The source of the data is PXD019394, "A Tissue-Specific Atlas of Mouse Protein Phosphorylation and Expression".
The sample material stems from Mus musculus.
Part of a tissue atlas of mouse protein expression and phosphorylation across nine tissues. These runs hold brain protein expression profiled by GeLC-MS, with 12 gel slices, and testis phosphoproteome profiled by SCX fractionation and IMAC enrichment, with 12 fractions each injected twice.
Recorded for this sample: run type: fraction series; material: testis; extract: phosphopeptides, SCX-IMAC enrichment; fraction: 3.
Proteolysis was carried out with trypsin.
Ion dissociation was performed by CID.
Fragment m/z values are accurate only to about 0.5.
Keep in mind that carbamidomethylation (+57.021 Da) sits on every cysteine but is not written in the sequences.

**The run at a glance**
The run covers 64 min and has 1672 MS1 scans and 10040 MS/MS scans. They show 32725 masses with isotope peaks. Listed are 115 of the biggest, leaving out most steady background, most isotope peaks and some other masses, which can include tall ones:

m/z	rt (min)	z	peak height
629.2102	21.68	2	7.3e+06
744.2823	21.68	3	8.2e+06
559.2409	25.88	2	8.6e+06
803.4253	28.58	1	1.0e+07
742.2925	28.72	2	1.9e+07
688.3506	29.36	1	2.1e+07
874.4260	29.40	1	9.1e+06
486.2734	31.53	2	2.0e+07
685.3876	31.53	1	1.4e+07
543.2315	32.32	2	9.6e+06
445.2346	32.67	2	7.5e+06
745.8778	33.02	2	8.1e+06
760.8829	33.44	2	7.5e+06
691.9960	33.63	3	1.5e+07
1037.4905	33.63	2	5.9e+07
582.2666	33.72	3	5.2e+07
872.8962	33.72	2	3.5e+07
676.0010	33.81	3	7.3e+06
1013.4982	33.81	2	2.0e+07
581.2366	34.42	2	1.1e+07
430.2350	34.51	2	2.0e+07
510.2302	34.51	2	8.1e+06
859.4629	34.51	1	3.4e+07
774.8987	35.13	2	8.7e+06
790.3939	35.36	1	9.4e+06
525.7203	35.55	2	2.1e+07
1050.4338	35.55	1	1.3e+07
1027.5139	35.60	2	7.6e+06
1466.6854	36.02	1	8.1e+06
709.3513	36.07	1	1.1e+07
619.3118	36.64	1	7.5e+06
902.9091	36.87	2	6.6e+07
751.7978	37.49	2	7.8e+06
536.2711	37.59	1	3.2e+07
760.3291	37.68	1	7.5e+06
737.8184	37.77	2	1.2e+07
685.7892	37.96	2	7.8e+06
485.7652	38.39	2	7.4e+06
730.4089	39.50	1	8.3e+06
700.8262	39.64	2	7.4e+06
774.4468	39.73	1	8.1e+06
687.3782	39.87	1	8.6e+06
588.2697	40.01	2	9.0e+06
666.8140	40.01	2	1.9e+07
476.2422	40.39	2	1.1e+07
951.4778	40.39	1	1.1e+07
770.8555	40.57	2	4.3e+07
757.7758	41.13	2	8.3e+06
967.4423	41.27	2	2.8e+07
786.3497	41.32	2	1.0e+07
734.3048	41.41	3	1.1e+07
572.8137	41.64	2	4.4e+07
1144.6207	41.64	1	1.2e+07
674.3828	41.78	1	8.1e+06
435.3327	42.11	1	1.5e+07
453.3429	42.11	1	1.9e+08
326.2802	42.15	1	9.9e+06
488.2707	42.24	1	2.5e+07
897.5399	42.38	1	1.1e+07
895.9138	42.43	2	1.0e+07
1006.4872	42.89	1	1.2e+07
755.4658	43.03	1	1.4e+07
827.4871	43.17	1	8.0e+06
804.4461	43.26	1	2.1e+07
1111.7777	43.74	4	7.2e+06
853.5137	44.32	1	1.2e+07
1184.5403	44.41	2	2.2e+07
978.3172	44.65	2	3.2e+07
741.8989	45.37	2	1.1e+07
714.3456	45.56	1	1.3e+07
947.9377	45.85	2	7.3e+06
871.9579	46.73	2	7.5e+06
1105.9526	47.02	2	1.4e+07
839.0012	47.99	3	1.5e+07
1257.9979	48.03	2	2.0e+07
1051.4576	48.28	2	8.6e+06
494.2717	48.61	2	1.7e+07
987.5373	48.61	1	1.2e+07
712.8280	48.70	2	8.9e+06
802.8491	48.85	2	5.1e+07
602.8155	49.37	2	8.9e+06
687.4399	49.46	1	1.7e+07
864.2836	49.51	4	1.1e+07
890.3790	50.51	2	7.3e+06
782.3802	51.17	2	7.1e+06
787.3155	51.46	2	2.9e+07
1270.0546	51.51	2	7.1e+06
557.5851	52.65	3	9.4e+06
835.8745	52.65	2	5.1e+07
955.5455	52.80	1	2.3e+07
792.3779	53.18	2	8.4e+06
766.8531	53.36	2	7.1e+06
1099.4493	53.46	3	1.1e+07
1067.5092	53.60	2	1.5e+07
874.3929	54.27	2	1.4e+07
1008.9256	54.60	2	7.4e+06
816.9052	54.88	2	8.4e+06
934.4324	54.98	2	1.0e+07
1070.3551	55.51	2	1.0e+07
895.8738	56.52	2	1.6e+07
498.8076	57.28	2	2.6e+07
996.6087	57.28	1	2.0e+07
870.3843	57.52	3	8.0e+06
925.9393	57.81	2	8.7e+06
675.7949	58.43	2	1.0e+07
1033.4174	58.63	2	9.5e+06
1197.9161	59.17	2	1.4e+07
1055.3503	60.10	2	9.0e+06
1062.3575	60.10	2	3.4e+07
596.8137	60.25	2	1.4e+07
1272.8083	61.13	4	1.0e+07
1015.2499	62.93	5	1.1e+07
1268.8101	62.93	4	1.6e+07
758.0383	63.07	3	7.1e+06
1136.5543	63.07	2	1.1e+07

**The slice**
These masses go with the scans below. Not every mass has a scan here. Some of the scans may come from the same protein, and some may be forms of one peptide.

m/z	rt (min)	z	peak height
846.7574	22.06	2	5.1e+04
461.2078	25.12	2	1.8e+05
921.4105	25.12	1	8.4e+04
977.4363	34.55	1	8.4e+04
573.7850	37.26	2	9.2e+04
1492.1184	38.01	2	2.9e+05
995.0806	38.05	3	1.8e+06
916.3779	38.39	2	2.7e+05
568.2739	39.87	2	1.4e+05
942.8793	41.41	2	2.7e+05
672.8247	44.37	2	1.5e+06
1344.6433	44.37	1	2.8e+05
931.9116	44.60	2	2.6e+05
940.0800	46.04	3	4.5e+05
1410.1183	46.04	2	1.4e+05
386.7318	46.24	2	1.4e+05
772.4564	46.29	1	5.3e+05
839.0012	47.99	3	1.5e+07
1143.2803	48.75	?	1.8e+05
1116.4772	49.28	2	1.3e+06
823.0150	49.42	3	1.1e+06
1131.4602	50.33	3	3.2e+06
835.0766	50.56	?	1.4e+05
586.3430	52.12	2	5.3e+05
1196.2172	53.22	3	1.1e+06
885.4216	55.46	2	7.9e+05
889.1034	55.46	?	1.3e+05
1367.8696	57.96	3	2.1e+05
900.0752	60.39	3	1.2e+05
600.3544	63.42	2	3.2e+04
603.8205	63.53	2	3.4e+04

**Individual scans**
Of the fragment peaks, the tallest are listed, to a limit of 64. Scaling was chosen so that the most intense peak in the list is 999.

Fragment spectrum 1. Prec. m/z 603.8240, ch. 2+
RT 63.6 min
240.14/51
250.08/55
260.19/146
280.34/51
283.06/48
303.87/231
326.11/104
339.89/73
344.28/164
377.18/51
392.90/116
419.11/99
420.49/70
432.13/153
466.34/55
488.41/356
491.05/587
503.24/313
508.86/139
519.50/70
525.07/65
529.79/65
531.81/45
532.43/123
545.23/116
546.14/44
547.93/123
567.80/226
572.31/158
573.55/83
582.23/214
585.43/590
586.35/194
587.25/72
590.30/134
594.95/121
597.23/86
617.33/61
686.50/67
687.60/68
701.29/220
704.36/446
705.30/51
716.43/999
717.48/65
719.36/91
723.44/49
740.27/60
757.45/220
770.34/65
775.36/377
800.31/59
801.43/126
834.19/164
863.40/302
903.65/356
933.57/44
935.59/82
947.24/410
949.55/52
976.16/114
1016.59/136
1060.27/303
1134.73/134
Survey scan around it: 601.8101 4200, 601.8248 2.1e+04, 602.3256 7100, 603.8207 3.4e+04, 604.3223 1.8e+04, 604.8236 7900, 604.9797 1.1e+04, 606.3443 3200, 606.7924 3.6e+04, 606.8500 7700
Likeliest peptide: (+43.01)-FLQASEDLLK (prob. 90%)
Fragment matches: 260.19 -> y2; 432.13 -> b3; 488.41 -> y4; 503.24 -> b4; 508.86 -> y9^2; 572.31 -> b5-18; 590.30 -> b5; 594.95 -> precursor-18^2; 617.33 -> y5; 686.50 -> y6-18; 701.29 -> b6-18; 704.36 -> y6; 705.30 -> y6 M+1; 719.36 -> b6; 757.45 -> y7-18; 775.36 -> y7; 834.19 -> b7; 903.65 -> y8; 947.24 -> b8; 1016.59 -> y9; 1060.27 -> b9

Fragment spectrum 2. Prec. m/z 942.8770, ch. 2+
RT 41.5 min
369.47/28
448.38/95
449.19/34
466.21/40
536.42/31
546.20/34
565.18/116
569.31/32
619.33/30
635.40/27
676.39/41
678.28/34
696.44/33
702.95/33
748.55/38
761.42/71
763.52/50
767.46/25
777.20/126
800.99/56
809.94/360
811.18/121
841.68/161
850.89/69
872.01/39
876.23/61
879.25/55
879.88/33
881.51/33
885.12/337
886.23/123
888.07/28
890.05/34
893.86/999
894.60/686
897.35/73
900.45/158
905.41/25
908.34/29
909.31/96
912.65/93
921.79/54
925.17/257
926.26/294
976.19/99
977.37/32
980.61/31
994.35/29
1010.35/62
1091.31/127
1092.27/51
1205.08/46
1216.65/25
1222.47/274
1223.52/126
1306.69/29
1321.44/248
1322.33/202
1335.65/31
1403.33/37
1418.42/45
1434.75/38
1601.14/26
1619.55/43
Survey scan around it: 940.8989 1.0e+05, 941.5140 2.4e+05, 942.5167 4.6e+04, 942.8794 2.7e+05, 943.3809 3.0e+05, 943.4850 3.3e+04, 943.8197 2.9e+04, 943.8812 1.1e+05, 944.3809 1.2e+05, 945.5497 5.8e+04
Likeliest peptide: VS(+79.97)PSLVMDAQTGHSECS (prob. 90%); else VSPS(+79.97)LVMDAQTGHSECS (prob. 5%)
These differ only in where the modification sits.
Fragment matches (top candidate): 466.21 -> b5-98; 546.20 -> b5-18; 565.18 -> b6-98; 635.40 -> a6; 696.44 -> b7-98; 777.20 -> y7; 809.94 -> y15^2; 841.68 -> b16-98^2; 893.86 -> precursor-98^2; 905.41 -> y8; 909.31 -> b8; 976.19 -> y9; 977.37 -> y9 M+1; 1010.35 -> b10-98; 1091.31 -> y10; 1092.27 -> y10 M+1; 1222.47 -> y11; 1223.52 -> y11 M+1; 1321.44 -> y12; 1322.33 -> y12 M+1; 1619.55 -> b15

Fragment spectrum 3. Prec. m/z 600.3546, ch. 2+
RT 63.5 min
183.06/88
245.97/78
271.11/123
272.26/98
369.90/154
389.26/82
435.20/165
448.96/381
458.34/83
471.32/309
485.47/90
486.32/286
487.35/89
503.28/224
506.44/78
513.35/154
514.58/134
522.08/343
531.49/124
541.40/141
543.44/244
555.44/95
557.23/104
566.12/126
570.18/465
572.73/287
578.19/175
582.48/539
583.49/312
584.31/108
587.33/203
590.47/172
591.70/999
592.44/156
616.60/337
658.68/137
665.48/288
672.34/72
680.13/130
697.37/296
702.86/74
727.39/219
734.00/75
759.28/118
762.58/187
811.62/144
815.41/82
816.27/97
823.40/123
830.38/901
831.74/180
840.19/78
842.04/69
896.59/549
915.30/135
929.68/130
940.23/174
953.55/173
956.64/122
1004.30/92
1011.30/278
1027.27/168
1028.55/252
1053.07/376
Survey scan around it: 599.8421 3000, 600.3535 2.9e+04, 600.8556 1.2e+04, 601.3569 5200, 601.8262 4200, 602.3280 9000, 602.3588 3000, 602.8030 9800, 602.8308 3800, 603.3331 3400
Likeliest peptide: (+43.01)-QVVTLLNELK (prob. 90%)
Fragment matches: 271.11 -> b2; 389.26 -> y3; 471.32 -> b4; 503.28 -> y4; 591.70 -> precursor-18^2; 616.60 -> y5; 697.37 -> b6; 830.38 -> y7; 929.68 -> y8; 1028.55 -> y9

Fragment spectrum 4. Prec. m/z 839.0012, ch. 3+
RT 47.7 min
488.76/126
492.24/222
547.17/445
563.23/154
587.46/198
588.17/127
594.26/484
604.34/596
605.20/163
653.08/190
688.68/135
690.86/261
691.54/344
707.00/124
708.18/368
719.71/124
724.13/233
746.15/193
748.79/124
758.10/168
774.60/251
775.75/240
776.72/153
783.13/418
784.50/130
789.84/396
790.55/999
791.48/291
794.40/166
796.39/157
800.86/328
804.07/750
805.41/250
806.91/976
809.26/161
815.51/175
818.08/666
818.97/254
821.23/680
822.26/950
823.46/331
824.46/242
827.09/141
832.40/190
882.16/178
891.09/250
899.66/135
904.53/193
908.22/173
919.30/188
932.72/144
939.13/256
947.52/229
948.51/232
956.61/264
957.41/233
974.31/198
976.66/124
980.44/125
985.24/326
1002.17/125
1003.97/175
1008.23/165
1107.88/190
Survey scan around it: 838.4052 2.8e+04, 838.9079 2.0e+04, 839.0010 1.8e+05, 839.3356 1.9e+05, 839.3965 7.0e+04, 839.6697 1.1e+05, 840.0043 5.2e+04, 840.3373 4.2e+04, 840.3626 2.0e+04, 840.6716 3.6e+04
Likeliest peptide: SAS(+79.97)PDDDLGSSNWEAADLGNEER (prob. 60%); else S(+79.97)ASPDDDLGSSNWEAADLGNEER (prob. 20%); else SASPDDDLGS(+79.97)SNWEAADLGNEER (prob. 5%)
These differ only in where the modification sits.
Fragment matches (top candidate): 547.17 -> y4; 604.34 -> y5; 605.20 -> y5 M+1; 653.08 -> b6; 707.00 -> b13^2; 746.15 -> y13^2; 758.10 -> b15-98^2; 789.84 -> y14^2; 818.08 -> y15^2; 832.40 -> y7; 956.61 -> b18^2; 974.31 -> y9; 985.24 -> b19^2

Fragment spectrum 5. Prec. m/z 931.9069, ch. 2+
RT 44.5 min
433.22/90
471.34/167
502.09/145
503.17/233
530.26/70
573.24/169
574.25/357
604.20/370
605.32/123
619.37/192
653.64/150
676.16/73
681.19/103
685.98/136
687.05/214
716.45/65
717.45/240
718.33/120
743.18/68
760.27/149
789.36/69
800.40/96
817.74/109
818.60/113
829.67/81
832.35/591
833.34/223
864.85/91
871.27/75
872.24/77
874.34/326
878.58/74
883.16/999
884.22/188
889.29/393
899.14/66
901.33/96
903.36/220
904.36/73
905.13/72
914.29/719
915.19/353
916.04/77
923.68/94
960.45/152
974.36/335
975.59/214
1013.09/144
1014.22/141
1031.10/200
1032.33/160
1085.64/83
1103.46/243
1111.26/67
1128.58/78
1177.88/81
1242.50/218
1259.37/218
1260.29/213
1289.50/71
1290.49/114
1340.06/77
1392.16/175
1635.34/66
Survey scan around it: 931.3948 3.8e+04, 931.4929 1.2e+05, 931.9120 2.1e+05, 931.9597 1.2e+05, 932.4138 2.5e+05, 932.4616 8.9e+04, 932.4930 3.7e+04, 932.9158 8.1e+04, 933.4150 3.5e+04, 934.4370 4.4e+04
Likeliest peptide: DLGSSNWEAADLGNEER (prob. 99%)
Fragment matches: 433.22 -> y3; 530.26 -> y4-17; 574.25 -> b6; 604.20 -> y5; 605.32 -> y5 M+1; 717.45 -> y6; 718.33 -> y6 M+1; 743.18 -> b7-17; 760.27 -> b7; 789.36 -> y14^2; 817.74 -> y15^2; 832.35 -> y7; 833.34 -> y7 M+1; 871.27 -> b8-18; 872.24 -> b8-17; 874.34 -> y16^2; 889.29 -> b8; 903.36 -> y8; 904.36 -> y8 M+1; 960.45 -> b9; 974.36 -> y9; 1103.46 -> y10; 1128.58 -> b11-18; 1242.50 -> b12-17; 1259.37 -> b12; 1260.29 -> b12 M+1; 1289.50 -> y11

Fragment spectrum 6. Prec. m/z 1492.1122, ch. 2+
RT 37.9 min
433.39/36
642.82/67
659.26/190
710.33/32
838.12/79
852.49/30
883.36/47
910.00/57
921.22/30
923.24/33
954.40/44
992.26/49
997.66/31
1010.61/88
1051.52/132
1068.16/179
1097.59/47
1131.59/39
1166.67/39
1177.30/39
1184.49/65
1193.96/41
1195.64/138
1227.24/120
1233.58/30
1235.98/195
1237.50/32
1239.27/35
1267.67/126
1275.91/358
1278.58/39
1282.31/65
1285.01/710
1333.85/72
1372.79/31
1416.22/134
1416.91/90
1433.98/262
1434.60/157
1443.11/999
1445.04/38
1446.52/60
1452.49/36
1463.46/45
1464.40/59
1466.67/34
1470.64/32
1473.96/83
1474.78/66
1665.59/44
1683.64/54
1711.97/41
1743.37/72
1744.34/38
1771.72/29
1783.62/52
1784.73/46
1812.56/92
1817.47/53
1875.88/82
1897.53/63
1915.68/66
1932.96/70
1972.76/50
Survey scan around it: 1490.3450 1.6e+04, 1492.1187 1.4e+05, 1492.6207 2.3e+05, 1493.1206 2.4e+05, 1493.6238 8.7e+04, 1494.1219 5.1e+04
Likeliest peptide: LGEDPYYTENGGGQGYSSGPGAS(+79.97)PETQGK (prob. 90%)
Fragment matches: 433.39 -> y4; 659.26 -> y6; 852.49 -> y19-98^2; 921.22 -> b8-18; 954.40 -> y9; 1010.61 -> y11-98; 1051.52 -> y10; 1068.16 -> b9; 1097.59 -> y12-98; 1184.49 -> y13-98; 1195.64 -> y12; 1235.98 -> y25-98^2; 1275.91 -> y25-18^2; 1278.58 -> b12-18; 1285.01 -> y25^2; 1443.11 -> precursor-98^2; 1683.64 -> b16-18; 1771.72 -> b17-17; 1783.62 -> y19-18; 1875.88 -> b18; 1932.96 -> b19

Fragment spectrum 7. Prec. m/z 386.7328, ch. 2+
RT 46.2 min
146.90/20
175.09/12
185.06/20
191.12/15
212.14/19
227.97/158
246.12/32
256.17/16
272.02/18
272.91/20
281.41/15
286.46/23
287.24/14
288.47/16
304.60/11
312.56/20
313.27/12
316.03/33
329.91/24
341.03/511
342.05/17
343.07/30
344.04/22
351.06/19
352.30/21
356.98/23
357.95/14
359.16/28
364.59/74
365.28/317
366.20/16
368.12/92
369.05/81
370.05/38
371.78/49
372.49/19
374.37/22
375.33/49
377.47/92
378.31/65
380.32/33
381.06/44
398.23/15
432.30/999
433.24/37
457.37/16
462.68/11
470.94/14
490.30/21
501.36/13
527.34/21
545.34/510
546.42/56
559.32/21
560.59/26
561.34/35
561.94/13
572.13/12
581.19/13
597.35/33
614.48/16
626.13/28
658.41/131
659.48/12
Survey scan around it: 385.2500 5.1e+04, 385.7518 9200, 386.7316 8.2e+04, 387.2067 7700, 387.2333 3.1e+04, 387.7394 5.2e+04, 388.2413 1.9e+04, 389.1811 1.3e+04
Likeliest peptide: (+43.01)-AILGEVK (prob. 90%)
Fragment matches: 227.97 -> b2; 246.12 -> y2; 341.03 -> b3; 375.33 -> y3; 377.47 -> precursor-18^2; 380.32 -> b4-18; 432.30 -> y4; 433.24 -> y4 M+1; 545.34 -> y5; 546.42 -> y5 M+1; 658.41 -> y6; 659.48 -> y6 M+1

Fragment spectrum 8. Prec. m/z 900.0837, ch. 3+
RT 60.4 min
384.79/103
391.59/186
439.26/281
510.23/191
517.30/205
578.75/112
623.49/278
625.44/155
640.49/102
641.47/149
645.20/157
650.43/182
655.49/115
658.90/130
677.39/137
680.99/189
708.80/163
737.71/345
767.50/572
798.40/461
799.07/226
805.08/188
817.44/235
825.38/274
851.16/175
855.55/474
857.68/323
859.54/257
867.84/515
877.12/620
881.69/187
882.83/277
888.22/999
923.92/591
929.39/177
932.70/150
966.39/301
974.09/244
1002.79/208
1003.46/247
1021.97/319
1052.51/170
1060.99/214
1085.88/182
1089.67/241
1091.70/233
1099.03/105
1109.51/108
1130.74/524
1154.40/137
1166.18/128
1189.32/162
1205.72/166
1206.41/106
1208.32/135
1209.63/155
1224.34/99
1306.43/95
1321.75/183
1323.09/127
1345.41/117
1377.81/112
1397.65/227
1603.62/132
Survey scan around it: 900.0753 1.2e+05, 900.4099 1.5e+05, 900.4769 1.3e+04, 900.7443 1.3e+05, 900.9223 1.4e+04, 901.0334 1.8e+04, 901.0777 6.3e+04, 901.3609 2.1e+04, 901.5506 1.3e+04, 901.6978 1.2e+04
Likeliest peptide: TSTFCGT(+79.97)PEFLAPEVLTQEAYTR (prob. 50%); else TS(+79.97)TFCGTPEFLAPEVLTQEAYTR (prob. 25%); else TST(+79.97)FCGTPEFLAPEVLTQEAYTR (prob. 15%); else T(+79.97)STFCGTPEFLAPEVLTQEAYTR (prob. 5%)
These differ only in where the modification sits.
Fragment matches (top candidate): 439.26 -> y3; 510.23 -> y4; 767.50 -> y6; 859.54 -> b15^2; 867.84 -> precursor-98^3; 932.70 -> y16^2; 966.39 -> b17^2; 974.09 -> y17-98^2; 1002.79 -> y18-98^2; 1130.74 -> b20^2; 1208.32 -> b10; 1209.63 -> y10; 1377.81 -> y12

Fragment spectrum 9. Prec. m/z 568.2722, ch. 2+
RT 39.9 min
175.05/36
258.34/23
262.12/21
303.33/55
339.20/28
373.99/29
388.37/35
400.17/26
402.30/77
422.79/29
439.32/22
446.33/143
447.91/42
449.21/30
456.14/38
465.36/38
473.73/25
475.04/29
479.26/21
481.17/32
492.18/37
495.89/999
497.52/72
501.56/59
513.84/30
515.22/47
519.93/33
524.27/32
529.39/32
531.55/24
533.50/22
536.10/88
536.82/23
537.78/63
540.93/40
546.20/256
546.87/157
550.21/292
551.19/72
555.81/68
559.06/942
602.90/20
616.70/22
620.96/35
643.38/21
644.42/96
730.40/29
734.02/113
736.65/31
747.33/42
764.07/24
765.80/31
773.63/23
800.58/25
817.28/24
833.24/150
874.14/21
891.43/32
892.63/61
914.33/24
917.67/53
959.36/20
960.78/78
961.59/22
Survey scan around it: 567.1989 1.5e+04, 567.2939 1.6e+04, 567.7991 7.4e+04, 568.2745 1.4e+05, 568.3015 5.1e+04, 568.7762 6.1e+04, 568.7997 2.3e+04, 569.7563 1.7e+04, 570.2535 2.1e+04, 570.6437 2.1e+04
Likeliest peptide: (+43.01)-MSTEEIVQR (prob. 85%)
Fragment matches: 262.12 -> b2; 303.33 -> y2; 402.30 -> y3; 492.18 -> b4; 515.22 -> y4; 559.06 -> precursor-18^2; 644.42 -> y5; 734.02 -> b6; 833.24 -> b7

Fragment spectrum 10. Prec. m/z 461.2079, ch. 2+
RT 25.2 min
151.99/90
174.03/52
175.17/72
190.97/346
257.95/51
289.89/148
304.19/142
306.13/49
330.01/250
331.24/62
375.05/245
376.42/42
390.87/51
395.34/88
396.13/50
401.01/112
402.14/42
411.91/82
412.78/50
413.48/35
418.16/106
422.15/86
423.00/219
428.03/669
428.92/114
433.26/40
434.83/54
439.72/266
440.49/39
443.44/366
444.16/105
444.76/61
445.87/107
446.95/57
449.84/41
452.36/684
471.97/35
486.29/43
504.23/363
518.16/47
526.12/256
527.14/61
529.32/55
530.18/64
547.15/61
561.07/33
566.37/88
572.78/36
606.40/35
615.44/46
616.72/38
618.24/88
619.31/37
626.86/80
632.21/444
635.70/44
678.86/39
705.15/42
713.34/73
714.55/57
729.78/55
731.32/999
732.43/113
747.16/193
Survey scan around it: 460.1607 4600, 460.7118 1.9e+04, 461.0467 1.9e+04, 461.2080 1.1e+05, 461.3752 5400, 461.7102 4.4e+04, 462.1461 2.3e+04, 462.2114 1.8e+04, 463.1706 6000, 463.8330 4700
Likeliest peptide: (+43.01)-M(+15.99)VQEAER (prob. 90%)
Fragment matches: 175.17 -> y1; 190.97 -> b1; 304.19 -> y2; 375.05 -> y3; 401.01 -> b3-17; 402.14 -> b3-17 M+1; 418.16 -> b3; 452.36 -> precursor-18^2; 504.23 -> y4; 530.18 -> b4-17; 547.15 -> b4; 618.24 -> b5; 619.31 -> b5 M+1; 632.21 -> y5; 713.34 -> y6-18; 731.32 -> y6; 732.43 -> y6 M+1; 747.16 -> b6

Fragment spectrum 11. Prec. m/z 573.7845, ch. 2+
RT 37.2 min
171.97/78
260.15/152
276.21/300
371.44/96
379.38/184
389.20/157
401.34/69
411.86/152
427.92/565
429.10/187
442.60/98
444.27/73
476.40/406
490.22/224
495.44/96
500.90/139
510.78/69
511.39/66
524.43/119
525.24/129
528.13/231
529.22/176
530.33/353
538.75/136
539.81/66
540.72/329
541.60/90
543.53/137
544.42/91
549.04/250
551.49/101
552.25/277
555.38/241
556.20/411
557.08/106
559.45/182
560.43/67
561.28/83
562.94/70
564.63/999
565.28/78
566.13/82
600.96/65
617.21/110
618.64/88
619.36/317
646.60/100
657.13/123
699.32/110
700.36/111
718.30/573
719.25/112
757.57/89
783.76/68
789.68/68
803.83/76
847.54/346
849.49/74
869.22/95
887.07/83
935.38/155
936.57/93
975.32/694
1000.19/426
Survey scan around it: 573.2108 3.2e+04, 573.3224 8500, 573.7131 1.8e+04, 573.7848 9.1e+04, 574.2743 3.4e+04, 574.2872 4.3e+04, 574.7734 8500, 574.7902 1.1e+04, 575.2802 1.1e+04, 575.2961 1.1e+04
Likeliest peptide: (+43.01)-QQEVETELK (prob. 90%)
Fragment matches: 171.97 -> b1; 260.15 -> y2; 389.20 -> y3; 429.10 -> b3; 490.22 -> y4; 528.13 -> b4; 564.63 -> precursor-18^2; 619.36 -> y5; 657.13 -> b5; 700.36 -> y6-18; 718.30 -> y6; 719.25 -> y6 M+1; 847.54 -> y7; 869.22 -> b7-18; 975.32 -> y8

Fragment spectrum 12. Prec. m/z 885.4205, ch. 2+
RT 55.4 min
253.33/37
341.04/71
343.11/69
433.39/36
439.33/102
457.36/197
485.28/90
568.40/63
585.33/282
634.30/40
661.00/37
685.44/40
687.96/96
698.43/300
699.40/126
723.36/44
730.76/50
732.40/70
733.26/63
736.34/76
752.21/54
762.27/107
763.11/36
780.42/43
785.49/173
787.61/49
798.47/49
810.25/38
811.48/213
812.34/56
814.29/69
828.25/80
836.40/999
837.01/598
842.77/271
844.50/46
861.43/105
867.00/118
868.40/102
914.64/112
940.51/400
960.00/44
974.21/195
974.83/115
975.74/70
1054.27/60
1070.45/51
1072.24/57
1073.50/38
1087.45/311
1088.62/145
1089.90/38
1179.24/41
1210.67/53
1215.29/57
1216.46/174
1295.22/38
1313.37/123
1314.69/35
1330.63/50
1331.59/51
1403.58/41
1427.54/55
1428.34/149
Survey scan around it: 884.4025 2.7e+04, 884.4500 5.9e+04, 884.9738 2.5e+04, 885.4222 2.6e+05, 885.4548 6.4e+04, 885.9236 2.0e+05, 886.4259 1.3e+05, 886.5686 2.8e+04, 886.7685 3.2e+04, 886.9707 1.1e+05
Likeliest peptide: SLS(+79.97)ADEFEILQNPVK (prob. 90%); else S(+79.97)LSADEFEILQNPVK (prob. 5%)
These differ only in where the modification sits.
Fragment matches (top candidate): 341.04 -> b4-98; 343.11 -> y3; 439.33 -> b4 or y4-18; 457.36 -> y4; 568.40 -> y5-17; 585.33 -> y5 or b6-98; 698.43 -> y6; 699.40 -> y6 M+1; 732.40 -> b7-98; 736.34 -> y13-98^2; 785.49 -> y13^2; 811.48 -> y7; 836.40 -> precursor-98^2; 861.43 -> b8-98; 940.51 -> y8; 974.21 -> b9-98; 1054.27 -> b9-18; 1072.24 -> b9; 1087.45 -> y9; 1088.62 -> y9 M+1; 1216.46 -> y10; 1313.37 -> b11; 1314.69 -> y11-17; 1331.59 -> y11; 1427.54 -> b12

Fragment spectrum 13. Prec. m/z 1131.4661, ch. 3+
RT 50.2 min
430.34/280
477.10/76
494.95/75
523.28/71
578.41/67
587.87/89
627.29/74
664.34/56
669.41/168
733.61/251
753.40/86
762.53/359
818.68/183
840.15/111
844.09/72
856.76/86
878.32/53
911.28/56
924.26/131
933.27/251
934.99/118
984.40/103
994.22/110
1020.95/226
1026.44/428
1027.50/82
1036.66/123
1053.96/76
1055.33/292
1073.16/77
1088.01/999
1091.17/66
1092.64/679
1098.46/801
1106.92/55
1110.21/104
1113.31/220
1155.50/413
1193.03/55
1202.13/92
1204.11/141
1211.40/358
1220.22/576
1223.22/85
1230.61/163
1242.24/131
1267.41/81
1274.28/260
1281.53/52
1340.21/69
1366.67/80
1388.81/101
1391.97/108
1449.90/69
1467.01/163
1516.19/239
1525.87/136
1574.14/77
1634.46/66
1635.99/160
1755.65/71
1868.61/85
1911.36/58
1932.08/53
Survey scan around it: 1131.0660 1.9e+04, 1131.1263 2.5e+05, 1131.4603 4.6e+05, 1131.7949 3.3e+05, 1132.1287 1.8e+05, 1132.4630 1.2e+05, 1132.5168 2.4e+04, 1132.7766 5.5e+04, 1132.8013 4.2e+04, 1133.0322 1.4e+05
Likeliest peptide: M(+15.99)SYLGSGELEEEGENDLGEYEGERNEVGER (prob. 90%)
Fragment matches: 430.34 -> y7^2; 494.95 -> y8^2; 523.28 -> y9^2; 587.87 -> y10^2; 627.29 -> a6; 669.41 -> y11^2; 762.53 -> y13^2; 933.27 -> y16^2; 1026.44 -> y18^2; 1091.17 -> y19^2; 1110.21 -> b20^2; 1155.50 -> y20^2; 1211.40 -> y21-18^2 or y21-17^2; 1220.22 -> y21^2; 1267.41 -> b23^2 or y22-18^2; 1467.01 -> b26^2

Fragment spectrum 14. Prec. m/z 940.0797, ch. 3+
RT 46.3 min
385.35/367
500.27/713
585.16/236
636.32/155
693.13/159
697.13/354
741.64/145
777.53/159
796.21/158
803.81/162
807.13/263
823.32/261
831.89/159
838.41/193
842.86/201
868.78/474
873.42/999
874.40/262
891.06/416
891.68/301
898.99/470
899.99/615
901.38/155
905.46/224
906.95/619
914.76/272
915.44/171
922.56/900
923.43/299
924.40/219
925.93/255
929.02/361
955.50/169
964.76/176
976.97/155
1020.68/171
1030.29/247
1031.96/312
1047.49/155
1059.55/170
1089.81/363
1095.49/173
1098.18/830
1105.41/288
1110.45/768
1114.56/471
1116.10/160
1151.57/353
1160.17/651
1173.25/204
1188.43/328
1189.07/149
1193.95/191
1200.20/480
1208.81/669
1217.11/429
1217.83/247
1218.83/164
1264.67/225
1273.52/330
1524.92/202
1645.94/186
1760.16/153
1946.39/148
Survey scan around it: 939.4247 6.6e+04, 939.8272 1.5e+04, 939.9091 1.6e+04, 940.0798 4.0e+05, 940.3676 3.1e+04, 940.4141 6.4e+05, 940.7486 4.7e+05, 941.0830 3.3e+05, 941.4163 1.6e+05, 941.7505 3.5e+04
Likeliest peptide: ALEET(+79.97)PPDSPAAEQENSVNCVDPLR (prob. 80%); else ALEETPPDS(+79.97)PAAEQENSVNCVDPLR (prob. 10%)
These differ only in where the modification sits.
Fragment matches (top candidate): 385.35 -> y3; 500.27 -> y4; 823.32 -> b15^2; 873.42 -> y7; 874.40 -> y7 M+1; 899.99 -> y16^2; 914.76 -> b17-18^2; 955.50 -> y8-17; 1030.29 -> b19^2; 1059.55 -> y9; 1098.18 -> y20^2; 1110.45 -> b20^2; 1160.17 -> b21^2; 1188.43 -> b11 or y21^2; 1208.81 -> b22-18^2; 1217.11 -> b23-98^2; 1217.83 -> b22^2; 1273.52 -> b24-98^2

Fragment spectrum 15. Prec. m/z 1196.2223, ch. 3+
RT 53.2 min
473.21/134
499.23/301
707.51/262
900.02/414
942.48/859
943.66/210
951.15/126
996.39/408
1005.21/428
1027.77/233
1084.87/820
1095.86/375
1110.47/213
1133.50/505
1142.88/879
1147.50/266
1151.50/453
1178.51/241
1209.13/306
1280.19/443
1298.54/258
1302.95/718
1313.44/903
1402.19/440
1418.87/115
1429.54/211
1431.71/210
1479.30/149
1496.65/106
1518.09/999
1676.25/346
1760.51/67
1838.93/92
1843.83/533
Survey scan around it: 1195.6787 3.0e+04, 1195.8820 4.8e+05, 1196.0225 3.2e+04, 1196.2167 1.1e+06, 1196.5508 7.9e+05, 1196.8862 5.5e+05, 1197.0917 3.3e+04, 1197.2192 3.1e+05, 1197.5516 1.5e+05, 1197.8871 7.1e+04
Likeliest peptide: no confident match

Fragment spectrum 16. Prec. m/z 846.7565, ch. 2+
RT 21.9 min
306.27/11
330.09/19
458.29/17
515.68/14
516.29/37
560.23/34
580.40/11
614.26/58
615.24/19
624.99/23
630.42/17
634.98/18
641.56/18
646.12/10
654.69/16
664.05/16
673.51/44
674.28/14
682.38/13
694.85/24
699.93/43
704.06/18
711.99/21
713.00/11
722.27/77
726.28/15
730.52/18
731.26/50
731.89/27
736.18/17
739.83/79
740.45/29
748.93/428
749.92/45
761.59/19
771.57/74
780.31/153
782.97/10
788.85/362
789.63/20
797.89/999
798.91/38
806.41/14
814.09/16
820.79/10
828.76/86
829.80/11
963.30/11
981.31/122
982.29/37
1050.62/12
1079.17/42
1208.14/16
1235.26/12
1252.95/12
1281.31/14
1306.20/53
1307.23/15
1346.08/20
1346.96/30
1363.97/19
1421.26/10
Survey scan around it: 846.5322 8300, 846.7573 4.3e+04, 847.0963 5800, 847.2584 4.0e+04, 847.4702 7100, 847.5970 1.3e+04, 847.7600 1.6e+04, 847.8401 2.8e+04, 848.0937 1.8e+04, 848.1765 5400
Likeliest peptide: VATDARS(+79.97)AES(+79.97)S(+79.97)EDD (prob. 98%)
Fragment matches: 711.99 -> y5; 713.00 -> y5 M+1; 731.26 -> b13-98^2; 780.31 -> b13^2; 797.89 -> precursor-98^2; 814.09 -> y7-98; 981.31 -> b9; 982.29 -> b9 M+1; 1079.17 -> y8; 1306.20 -> y10; 1307.23 -> y10 M+1

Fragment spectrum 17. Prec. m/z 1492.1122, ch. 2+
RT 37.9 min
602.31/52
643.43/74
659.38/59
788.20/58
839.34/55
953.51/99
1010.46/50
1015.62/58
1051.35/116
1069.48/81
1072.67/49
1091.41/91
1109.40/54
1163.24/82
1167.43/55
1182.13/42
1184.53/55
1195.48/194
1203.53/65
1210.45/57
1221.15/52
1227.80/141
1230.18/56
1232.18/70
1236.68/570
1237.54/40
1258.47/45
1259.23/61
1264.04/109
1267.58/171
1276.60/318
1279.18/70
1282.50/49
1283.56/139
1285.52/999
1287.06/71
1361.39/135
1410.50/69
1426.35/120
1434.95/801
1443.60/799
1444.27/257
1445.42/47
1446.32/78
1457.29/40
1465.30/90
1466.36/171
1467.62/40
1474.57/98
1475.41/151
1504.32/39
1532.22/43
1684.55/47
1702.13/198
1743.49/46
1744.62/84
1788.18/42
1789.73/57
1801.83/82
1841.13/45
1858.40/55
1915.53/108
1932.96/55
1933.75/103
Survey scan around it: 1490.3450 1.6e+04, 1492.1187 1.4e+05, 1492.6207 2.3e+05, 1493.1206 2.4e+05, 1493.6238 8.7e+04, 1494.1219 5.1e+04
The same precursor as scan 6 and at about the same time. Shared peaks include scan 6's b19, y6, y10 and y12.
Likeliest peptide: LGEDPYYTENGGGQGYSSGPGAS(+79.97)PETQGK (prob. 90%)
Fragment matches: 659.38 -> y6; 953.51 -> y10-98; 1010.46 -> y11-98; 1051.35 -> y10; 1091.41 -> y11-17; 1184.53 -> y13-98; 1195.48 -> y12; 1236.68 -> y24^2; 1282.50 -> y13; 1285.52 -> y25^2; 1443.60 -> precursor-98^2; 1684.55 -> b16-17; 1744.62 -> y18; 1801.83 -> y19; 1915.53 -> y20; 1932.96 -> b19

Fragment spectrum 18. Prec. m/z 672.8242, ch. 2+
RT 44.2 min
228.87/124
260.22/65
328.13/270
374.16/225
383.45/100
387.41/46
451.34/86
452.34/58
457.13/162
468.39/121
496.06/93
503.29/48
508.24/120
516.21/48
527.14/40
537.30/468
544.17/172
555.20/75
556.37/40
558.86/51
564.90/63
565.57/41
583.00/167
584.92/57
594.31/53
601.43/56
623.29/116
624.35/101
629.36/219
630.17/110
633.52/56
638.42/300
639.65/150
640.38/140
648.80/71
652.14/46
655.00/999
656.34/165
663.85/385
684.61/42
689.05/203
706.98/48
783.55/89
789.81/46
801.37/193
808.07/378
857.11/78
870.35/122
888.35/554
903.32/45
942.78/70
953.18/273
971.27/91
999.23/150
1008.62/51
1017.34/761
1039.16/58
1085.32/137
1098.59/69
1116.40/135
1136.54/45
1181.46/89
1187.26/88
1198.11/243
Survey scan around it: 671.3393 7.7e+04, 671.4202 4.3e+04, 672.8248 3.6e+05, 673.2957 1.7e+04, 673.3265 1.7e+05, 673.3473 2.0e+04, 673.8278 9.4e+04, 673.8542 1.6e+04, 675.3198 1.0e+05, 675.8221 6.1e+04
Likeliest peptide: (+43.01)-NAVESYTYNIK (prob. 90%)
Fragment matches: 228.87 -> b2; 260.22 -> y2; 328.13 -> b3; 374.16 -> y3; 457.13 -> b4; 516.21 -> a5; 527.14 -> b5-17; 537.30 -> y4; 544.17 -> b5; 558.86 -> y9^2; 594.31 -> y10^2; 638.42 -> y5; 663.85 -> precursor-18^2; 801.37 -> y6; 808.07 -> b7; 870.35 -> y7-18; 888.35 -> y7; 953.18 -> b8-18; 971.27 -> b8; 1017.34 -> y8; 1085.32 -> b9; 1098.59 -> y9-18; 1116.40 -> y9; 1181.46 -> b10-17; 1187.26 -> y10

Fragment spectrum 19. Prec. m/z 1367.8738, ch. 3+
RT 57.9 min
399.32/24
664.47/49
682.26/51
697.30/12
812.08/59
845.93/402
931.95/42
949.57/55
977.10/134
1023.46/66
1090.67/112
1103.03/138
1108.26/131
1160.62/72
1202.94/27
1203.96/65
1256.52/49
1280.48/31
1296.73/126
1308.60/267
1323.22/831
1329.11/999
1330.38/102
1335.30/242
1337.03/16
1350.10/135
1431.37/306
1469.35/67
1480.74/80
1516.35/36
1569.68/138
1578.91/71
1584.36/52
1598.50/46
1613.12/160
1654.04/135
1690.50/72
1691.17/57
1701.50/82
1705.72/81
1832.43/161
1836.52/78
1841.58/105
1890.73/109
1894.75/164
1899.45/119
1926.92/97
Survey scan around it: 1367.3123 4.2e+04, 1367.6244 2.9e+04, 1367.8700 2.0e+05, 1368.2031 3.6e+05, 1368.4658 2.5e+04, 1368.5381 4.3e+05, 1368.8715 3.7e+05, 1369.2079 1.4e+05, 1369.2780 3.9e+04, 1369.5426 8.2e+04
Likeliest peptide: (+42.01)-AEASFGSSS(+79.97)PVGSLSS(+79.97)EDHDFDPTAEMLVHDYDDER (prob. 35%); else (+42.01)-AEASFGSSS(+79.97)PVGSLS(+79.97)SEDHDFDPTAEMLVHDYDDER (prob. 20%); else (+42.01)-AEASFGSSS(+79.97)PVGS(+79.97)LSSEDHDFDPTAEMLVHDYDDER (prob. 15%)
These differ only in where the modification sits.
Fragment matches (top candidate): 697.30 -> y5; 812.08 -> y6; 845.93 -> y14^2; 977.10 -> y16^2; 1103.03 -> y18^2; 1160.62 -> y19^2; 1256.52 -> b24-98^2; 1296.73 -> b24-18^2; 1308.60 -> y21^2; 1330.38 -> y35^3; 1335.30 -> precursor-98^3; 1431.37 -> y25-98^2; 1480.74 -> y25^2; 1569.68 -> y27-18^2; 1578.91 -> y27^2; 1613.12 -> y28-98^2; 1654.04 -> b31-98^2 or y28-17^2; 1690.50 -> y14; 1705.72 -> y29^2; 1890.73 -> b34-18^2; 1894.75 -> y33^2; 1899.45 -> b34^2

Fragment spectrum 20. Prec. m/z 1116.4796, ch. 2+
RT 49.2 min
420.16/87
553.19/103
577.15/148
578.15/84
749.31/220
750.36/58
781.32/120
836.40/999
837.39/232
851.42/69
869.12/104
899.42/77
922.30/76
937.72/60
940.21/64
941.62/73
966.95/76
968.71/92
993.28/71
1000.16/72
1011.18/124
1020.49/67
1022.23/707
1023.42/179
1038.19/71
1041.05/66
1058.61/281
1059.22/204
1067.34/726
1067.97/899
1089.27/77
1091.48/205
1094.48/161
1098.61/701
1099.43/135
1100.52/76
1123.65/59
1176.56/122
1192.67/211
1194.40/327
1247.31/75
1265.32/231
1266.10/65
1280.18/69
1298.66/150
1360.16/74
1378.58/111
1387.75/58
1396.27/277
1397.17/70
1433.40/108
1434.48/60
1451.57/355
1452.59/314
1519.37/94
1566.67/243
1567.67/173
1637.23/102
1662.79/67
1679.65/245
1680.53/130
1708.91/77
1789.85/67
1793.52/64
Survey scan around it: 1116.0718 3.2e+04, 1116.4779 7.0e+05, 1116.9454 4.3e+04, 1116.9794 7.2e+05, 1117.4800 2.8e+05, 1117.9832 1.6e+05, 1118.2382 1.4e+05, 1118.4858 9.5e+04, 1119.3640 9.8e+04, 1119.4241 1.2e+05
Likeliest peptide: S(+79.97)QSGILDGEAATWSATGEESR (prob. 50%); else SQS(+79.97)GILDGEAATWSATGEESR (prob. 50%)
These differ only in where the modification sits.
Fragment matches (top candidate): 553.19 -> b5; 577.15 -> y5; 749.31 -> y7; 750.36 -> y7 M+1; 781.32 -> b7; 836.40 -> y8; 837.39 -> y8 M+1; 869.12 -> b9-98; 940.21 -> b10-98; 968.71 -> y19^2; 1011.18 -> b11-98; 1020.49 -> b10-18; 1022.23 -> y9; 1023.42 -> y9 M+1; 1038.19 -> b10; 1067.97 -> precursor-98^2; 1091.48 -> b11-18; 1123.65 -> y10; 1176.56 -> y11-18; 1194.40 -> y11; 1247.31 -> y12-18; 1265.32 -> y12; 1298.66 -> b13-98; 1378.58 -> b13-18; 1396.27 -> b13; 1397.17 -> b13 M+1; 1433.40 -> y14-18; 1451.57 -> y14; 1452.59 -> y14 M+1; 1566.67 -> y15; 1567.67 -> y15 M+1; 1662.79 -> y16-17; 1679.65 -> y16; 1680.53 -> y16 M+1

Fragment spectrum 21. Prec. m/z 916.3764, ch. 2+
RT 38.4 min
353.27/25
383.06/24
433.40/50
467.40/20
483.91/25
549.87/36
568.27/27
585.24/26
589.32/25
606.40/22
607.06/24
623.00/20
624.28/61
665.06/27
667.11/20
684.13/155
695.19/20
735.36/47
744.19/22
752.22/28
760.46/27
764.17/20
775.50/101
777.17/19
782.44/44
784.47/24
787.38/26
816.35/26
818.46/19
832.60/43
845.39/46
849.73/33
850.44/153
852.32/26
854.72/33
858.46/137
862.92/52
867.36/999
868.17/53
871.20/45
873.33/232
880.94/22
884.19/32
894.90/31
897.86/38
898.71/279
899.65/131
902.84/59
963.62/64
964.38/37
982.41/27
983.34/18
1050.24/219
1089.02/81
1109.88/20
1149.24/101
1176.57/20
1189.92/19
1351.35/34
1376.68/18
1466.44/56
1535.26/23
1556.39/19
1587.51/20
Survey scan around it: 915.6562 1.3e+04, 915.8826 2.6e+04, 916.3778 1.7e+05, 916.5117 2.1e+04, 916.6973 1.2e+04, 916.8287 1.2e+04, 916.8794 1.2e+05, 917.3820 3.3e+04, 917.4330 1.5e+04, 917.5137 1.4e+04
Likeliest peptide: S(+79.97)PTDSDVSLDSEDSGLK (prob. 80%); else SPT(+79.97)DSDVSLDSEDSGLK (prob. 15%)
These differ only in where the modification sits.
Fragment matches (top candidate): 383.06 -> b4-98; 568.27 -> b5; 585.24 -> b6-98; 665.06 -> b6-18; 684.13 -> b7-98; 735.36 -> y7; 764.17 -> b7-18; 775.50 -> y15-18^2; 782.44 -> b7; 784.47 -> y15^2; 850.44 -> y8; 867.36 -> precursor-98^2; 963.62 -> y9; 982.41 -> b9; 983.34 -> b9 M+1; 1050.24 -> y10; 1149.24 -> y11; 1587.51 -> b16-98

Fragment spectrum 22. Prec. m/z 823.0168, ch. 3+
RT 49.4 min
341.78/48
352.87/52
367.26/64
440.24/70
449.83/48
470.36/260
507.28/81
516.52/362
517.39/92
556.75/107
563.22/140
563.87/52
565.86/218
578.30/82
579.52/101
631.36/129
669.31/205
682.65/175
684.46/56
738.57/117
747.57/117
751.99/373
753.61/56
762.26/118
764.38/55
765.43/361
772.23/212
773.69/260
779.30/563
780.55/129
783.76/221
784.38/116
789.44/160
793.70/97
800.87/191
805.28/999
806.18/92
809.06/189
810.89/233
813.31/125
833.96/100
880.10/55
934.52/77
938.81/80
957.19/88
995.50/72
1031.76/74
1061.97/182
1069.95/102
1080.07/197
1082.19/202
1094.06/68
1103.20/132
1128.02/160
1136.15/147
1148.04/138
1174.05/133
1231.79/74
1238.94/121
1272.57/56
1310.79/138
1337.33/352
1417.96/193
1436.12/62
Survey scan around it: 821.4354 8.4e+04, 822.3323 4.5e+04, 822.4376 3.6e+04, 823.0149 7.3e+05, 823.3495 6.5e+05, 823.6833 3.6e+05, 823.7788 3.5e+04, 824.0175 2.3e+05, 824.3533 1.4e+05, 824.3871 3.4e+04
Likeliest peptide: DFS(+79.97)DEDQSVAYVPGISTEGNTR (prob. 65%); else DFSDEDQS(+79.97)VAYVPGISTEGNTR (prob. 15%); else DFSDEDQSVAY(+79.97)VPGISTEGNTR (prob. 10%)
These differ only in where the modification sits.
Fragment matches (top candidate): 516.52 -> y10^2; 565.86 -> y11^2; 669.31 -> b11^2; 682.65 -> y13^2; 764.38 -> y7; 934.52 -> y9; 1031.76 -> y10; 1094.06 -> y20-18^2; 1103.20 -> y20^2 or b9; 1337.33 -> b11

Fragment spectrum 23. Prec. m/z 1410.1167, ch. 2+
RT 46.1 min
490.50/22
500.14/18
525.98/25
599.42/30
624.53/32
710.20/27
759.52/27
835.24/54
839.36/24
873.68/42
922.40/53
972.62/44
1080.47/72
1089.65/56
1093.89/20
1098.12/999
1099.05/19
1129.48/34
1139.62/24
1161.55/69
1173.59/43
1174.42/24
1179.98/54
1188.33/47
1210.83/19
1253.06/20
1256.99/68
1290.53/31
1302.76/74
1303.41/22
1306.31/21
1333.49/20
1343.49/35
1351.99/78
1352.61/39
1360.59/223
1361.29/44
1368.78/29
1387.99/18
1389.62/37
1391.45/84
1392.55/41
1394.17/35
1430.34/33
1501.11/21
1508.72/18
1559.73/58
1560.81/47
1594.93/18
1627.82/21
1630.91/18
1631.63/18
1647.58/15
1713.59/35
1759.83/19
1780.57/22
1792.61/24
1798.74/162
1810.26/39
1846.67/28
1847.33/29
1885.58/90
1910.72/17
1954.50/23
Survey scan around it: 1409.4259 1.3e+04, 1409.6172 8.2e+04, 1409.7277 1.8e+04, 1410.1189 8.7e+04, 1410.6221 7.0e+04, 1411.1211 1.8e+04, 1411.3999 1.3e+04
Likeliest peptide: ALEET(+79.97)PPDSPAAEQENSVNCVDPLR at M+1 (prob. 95%)
Fragment matches: 599.42 -> y5; 759.52 -> y6; 835.24 -> b8-98; 873.68 -> y7; 922.40 -> b9-98; 972.62 -> y8; 1098.12 -> y20^2; 1139.62 -> y21-98^2; 1161.55 -> b12-98; 1173.59 -> y10; 1174.42 -> y10 M+1; 1253.06 -> y22^2; 1290.53 -> b13-98; 1302.76 -> y11; 1559.73 -> y13; 1560.81 -> y13 M+1; 1627.82 -> b15-18; 1759.83 -> b16; 1798.74 -> y16; 1846.67 -> b17; 1885.58 -> y17

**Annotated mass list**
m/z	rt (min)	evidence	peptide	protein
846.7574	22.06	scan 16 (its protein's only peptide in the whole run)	VATDARS(+79.97)AES(+79.97)S(+79.97)EDD	Nkapd1 (rests on one peptide)
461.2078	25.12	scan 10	(+43.01)-M(+15.99)VQEAER	Hspa2 (or a close relative)
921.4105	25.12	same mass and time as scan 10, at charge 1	(+43.01)-M(+15.99)VQEAER	Hspa2 (or a close relative)
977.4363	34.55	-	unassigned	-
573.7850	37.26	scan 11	(+43.01)-QQEVETELK	Snrnp70
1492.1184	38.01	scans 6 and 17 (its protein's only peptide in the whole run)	LGEDPYYTENGGGQGYSSGPGAS(+79.97)PETQGK	Cd34 (rests on one peptide)
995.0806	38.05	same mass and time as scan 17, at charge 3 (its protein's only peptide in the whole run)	LGEDPYYTENGGGQGYSSGPGAS(+79.97)PETQGK	Cd34 (rests on one peptide)
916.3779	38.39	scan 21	S(+79.97)PTDSDVSLDSEDSGLK (site uncertain)	Synpo (or a close relative)
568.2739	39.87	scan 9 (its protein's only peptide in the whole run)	(+43.01)-MSTEEIVQR	Psmc3 (rests on one peptide)
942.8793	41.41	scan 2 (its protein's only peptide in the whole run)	VS(+79.97)PSLVMDAQTGHSECS (site uncertain)	Cage1 (rests on one peptide)
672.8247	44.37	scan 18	(+43.01)-NAVESYTYNIK	Hspa2
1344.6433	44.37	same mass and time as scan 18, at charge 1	(+43.01)-NAVESYTYNIK	Hspa2
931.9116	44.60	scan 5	DLGSSNWEAADLGNEER	Smap
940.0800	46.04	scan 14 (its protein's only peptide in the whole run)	ALEET(+79.97)PPDSPAAEQENSVNCVDPLR (site uncertain)	Tinf2 (rests on one peptide)
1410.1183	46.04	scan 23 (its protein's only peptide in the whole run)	ALEET(+79.97)PPDSPAAEQENSVNCVDPLR at M+1	Tinf2 (rests on one peptide)
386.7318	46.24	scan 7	(+43.01)-AILGEVK	Eef1g
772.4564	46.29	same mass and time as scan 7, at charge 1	(+43.01)-AILGEVK	Eef1g
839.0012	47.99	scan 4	SAS(+79.97)PDDDLGSSNWEAADLGNEER (site uncertain)	Smap
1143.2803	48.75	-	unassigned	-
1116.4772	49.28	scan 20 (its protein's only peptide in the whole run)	S(+79.97)QSGILDGEAATWSATGEESR (site uncertain)	Tsc2 (rests on one peptide)
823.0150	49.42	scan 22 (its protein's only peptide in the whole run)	DFS(+79.97)DEDQSVAYVPGISTEGNTR (site uncertain)	Kiaa1328 (rests on one peptide)
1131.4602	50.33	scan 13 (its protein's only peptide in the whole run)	M(+15.99)SYLGSGELEEEGENDLGEYEGERNEVGER	Rsph1 (rests on one peptide)
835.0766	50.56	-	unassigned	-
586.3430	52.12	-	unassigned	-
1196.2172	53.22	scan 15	unassigned	-
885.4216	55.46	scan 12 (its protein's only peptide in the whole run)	SLS(+79.97)ADEFEILQNPVK (site uncertain)	Resf1 (rests on one peptide)
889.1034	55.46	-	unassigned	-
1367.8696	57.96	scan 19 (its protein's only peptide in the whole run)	(+42.01)-AEASFGSSS(+79.97)PVGSLSS(+79.97)EDHDFDPTAEMLVHDYDDER (only a guess)	Mier3, if the peptide is right (rests on one peptide)
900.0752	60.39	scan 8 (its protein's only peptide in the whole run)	TSTFCGT(+79.97)PEFLAPEVLTQEAYTR (site uncertain)	Pkn3 (rests on one peptide)
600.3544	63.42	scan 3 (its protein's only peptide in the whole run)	(+43.01)-QVVTLLNELK	Acaa1a (or a close relative) (rests on one peptide)
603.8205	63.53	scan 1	(+43.01)-FLQASEDLLK	Nme1

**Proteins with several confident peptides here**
- Scans 4 and 5: 2 peptides of Small acidic protein (Smap, Q9R0P4). These scans cover residues 15-37 of its 181 residues.
- Scans 10 and 18: 2 peptides of Heat shock-related 70 kDa protein 2 (Hspa2, P17156). These scans cover residues 521-527 and 543-553 of its 633 residues. 1 of the peptides could also come from a close relative.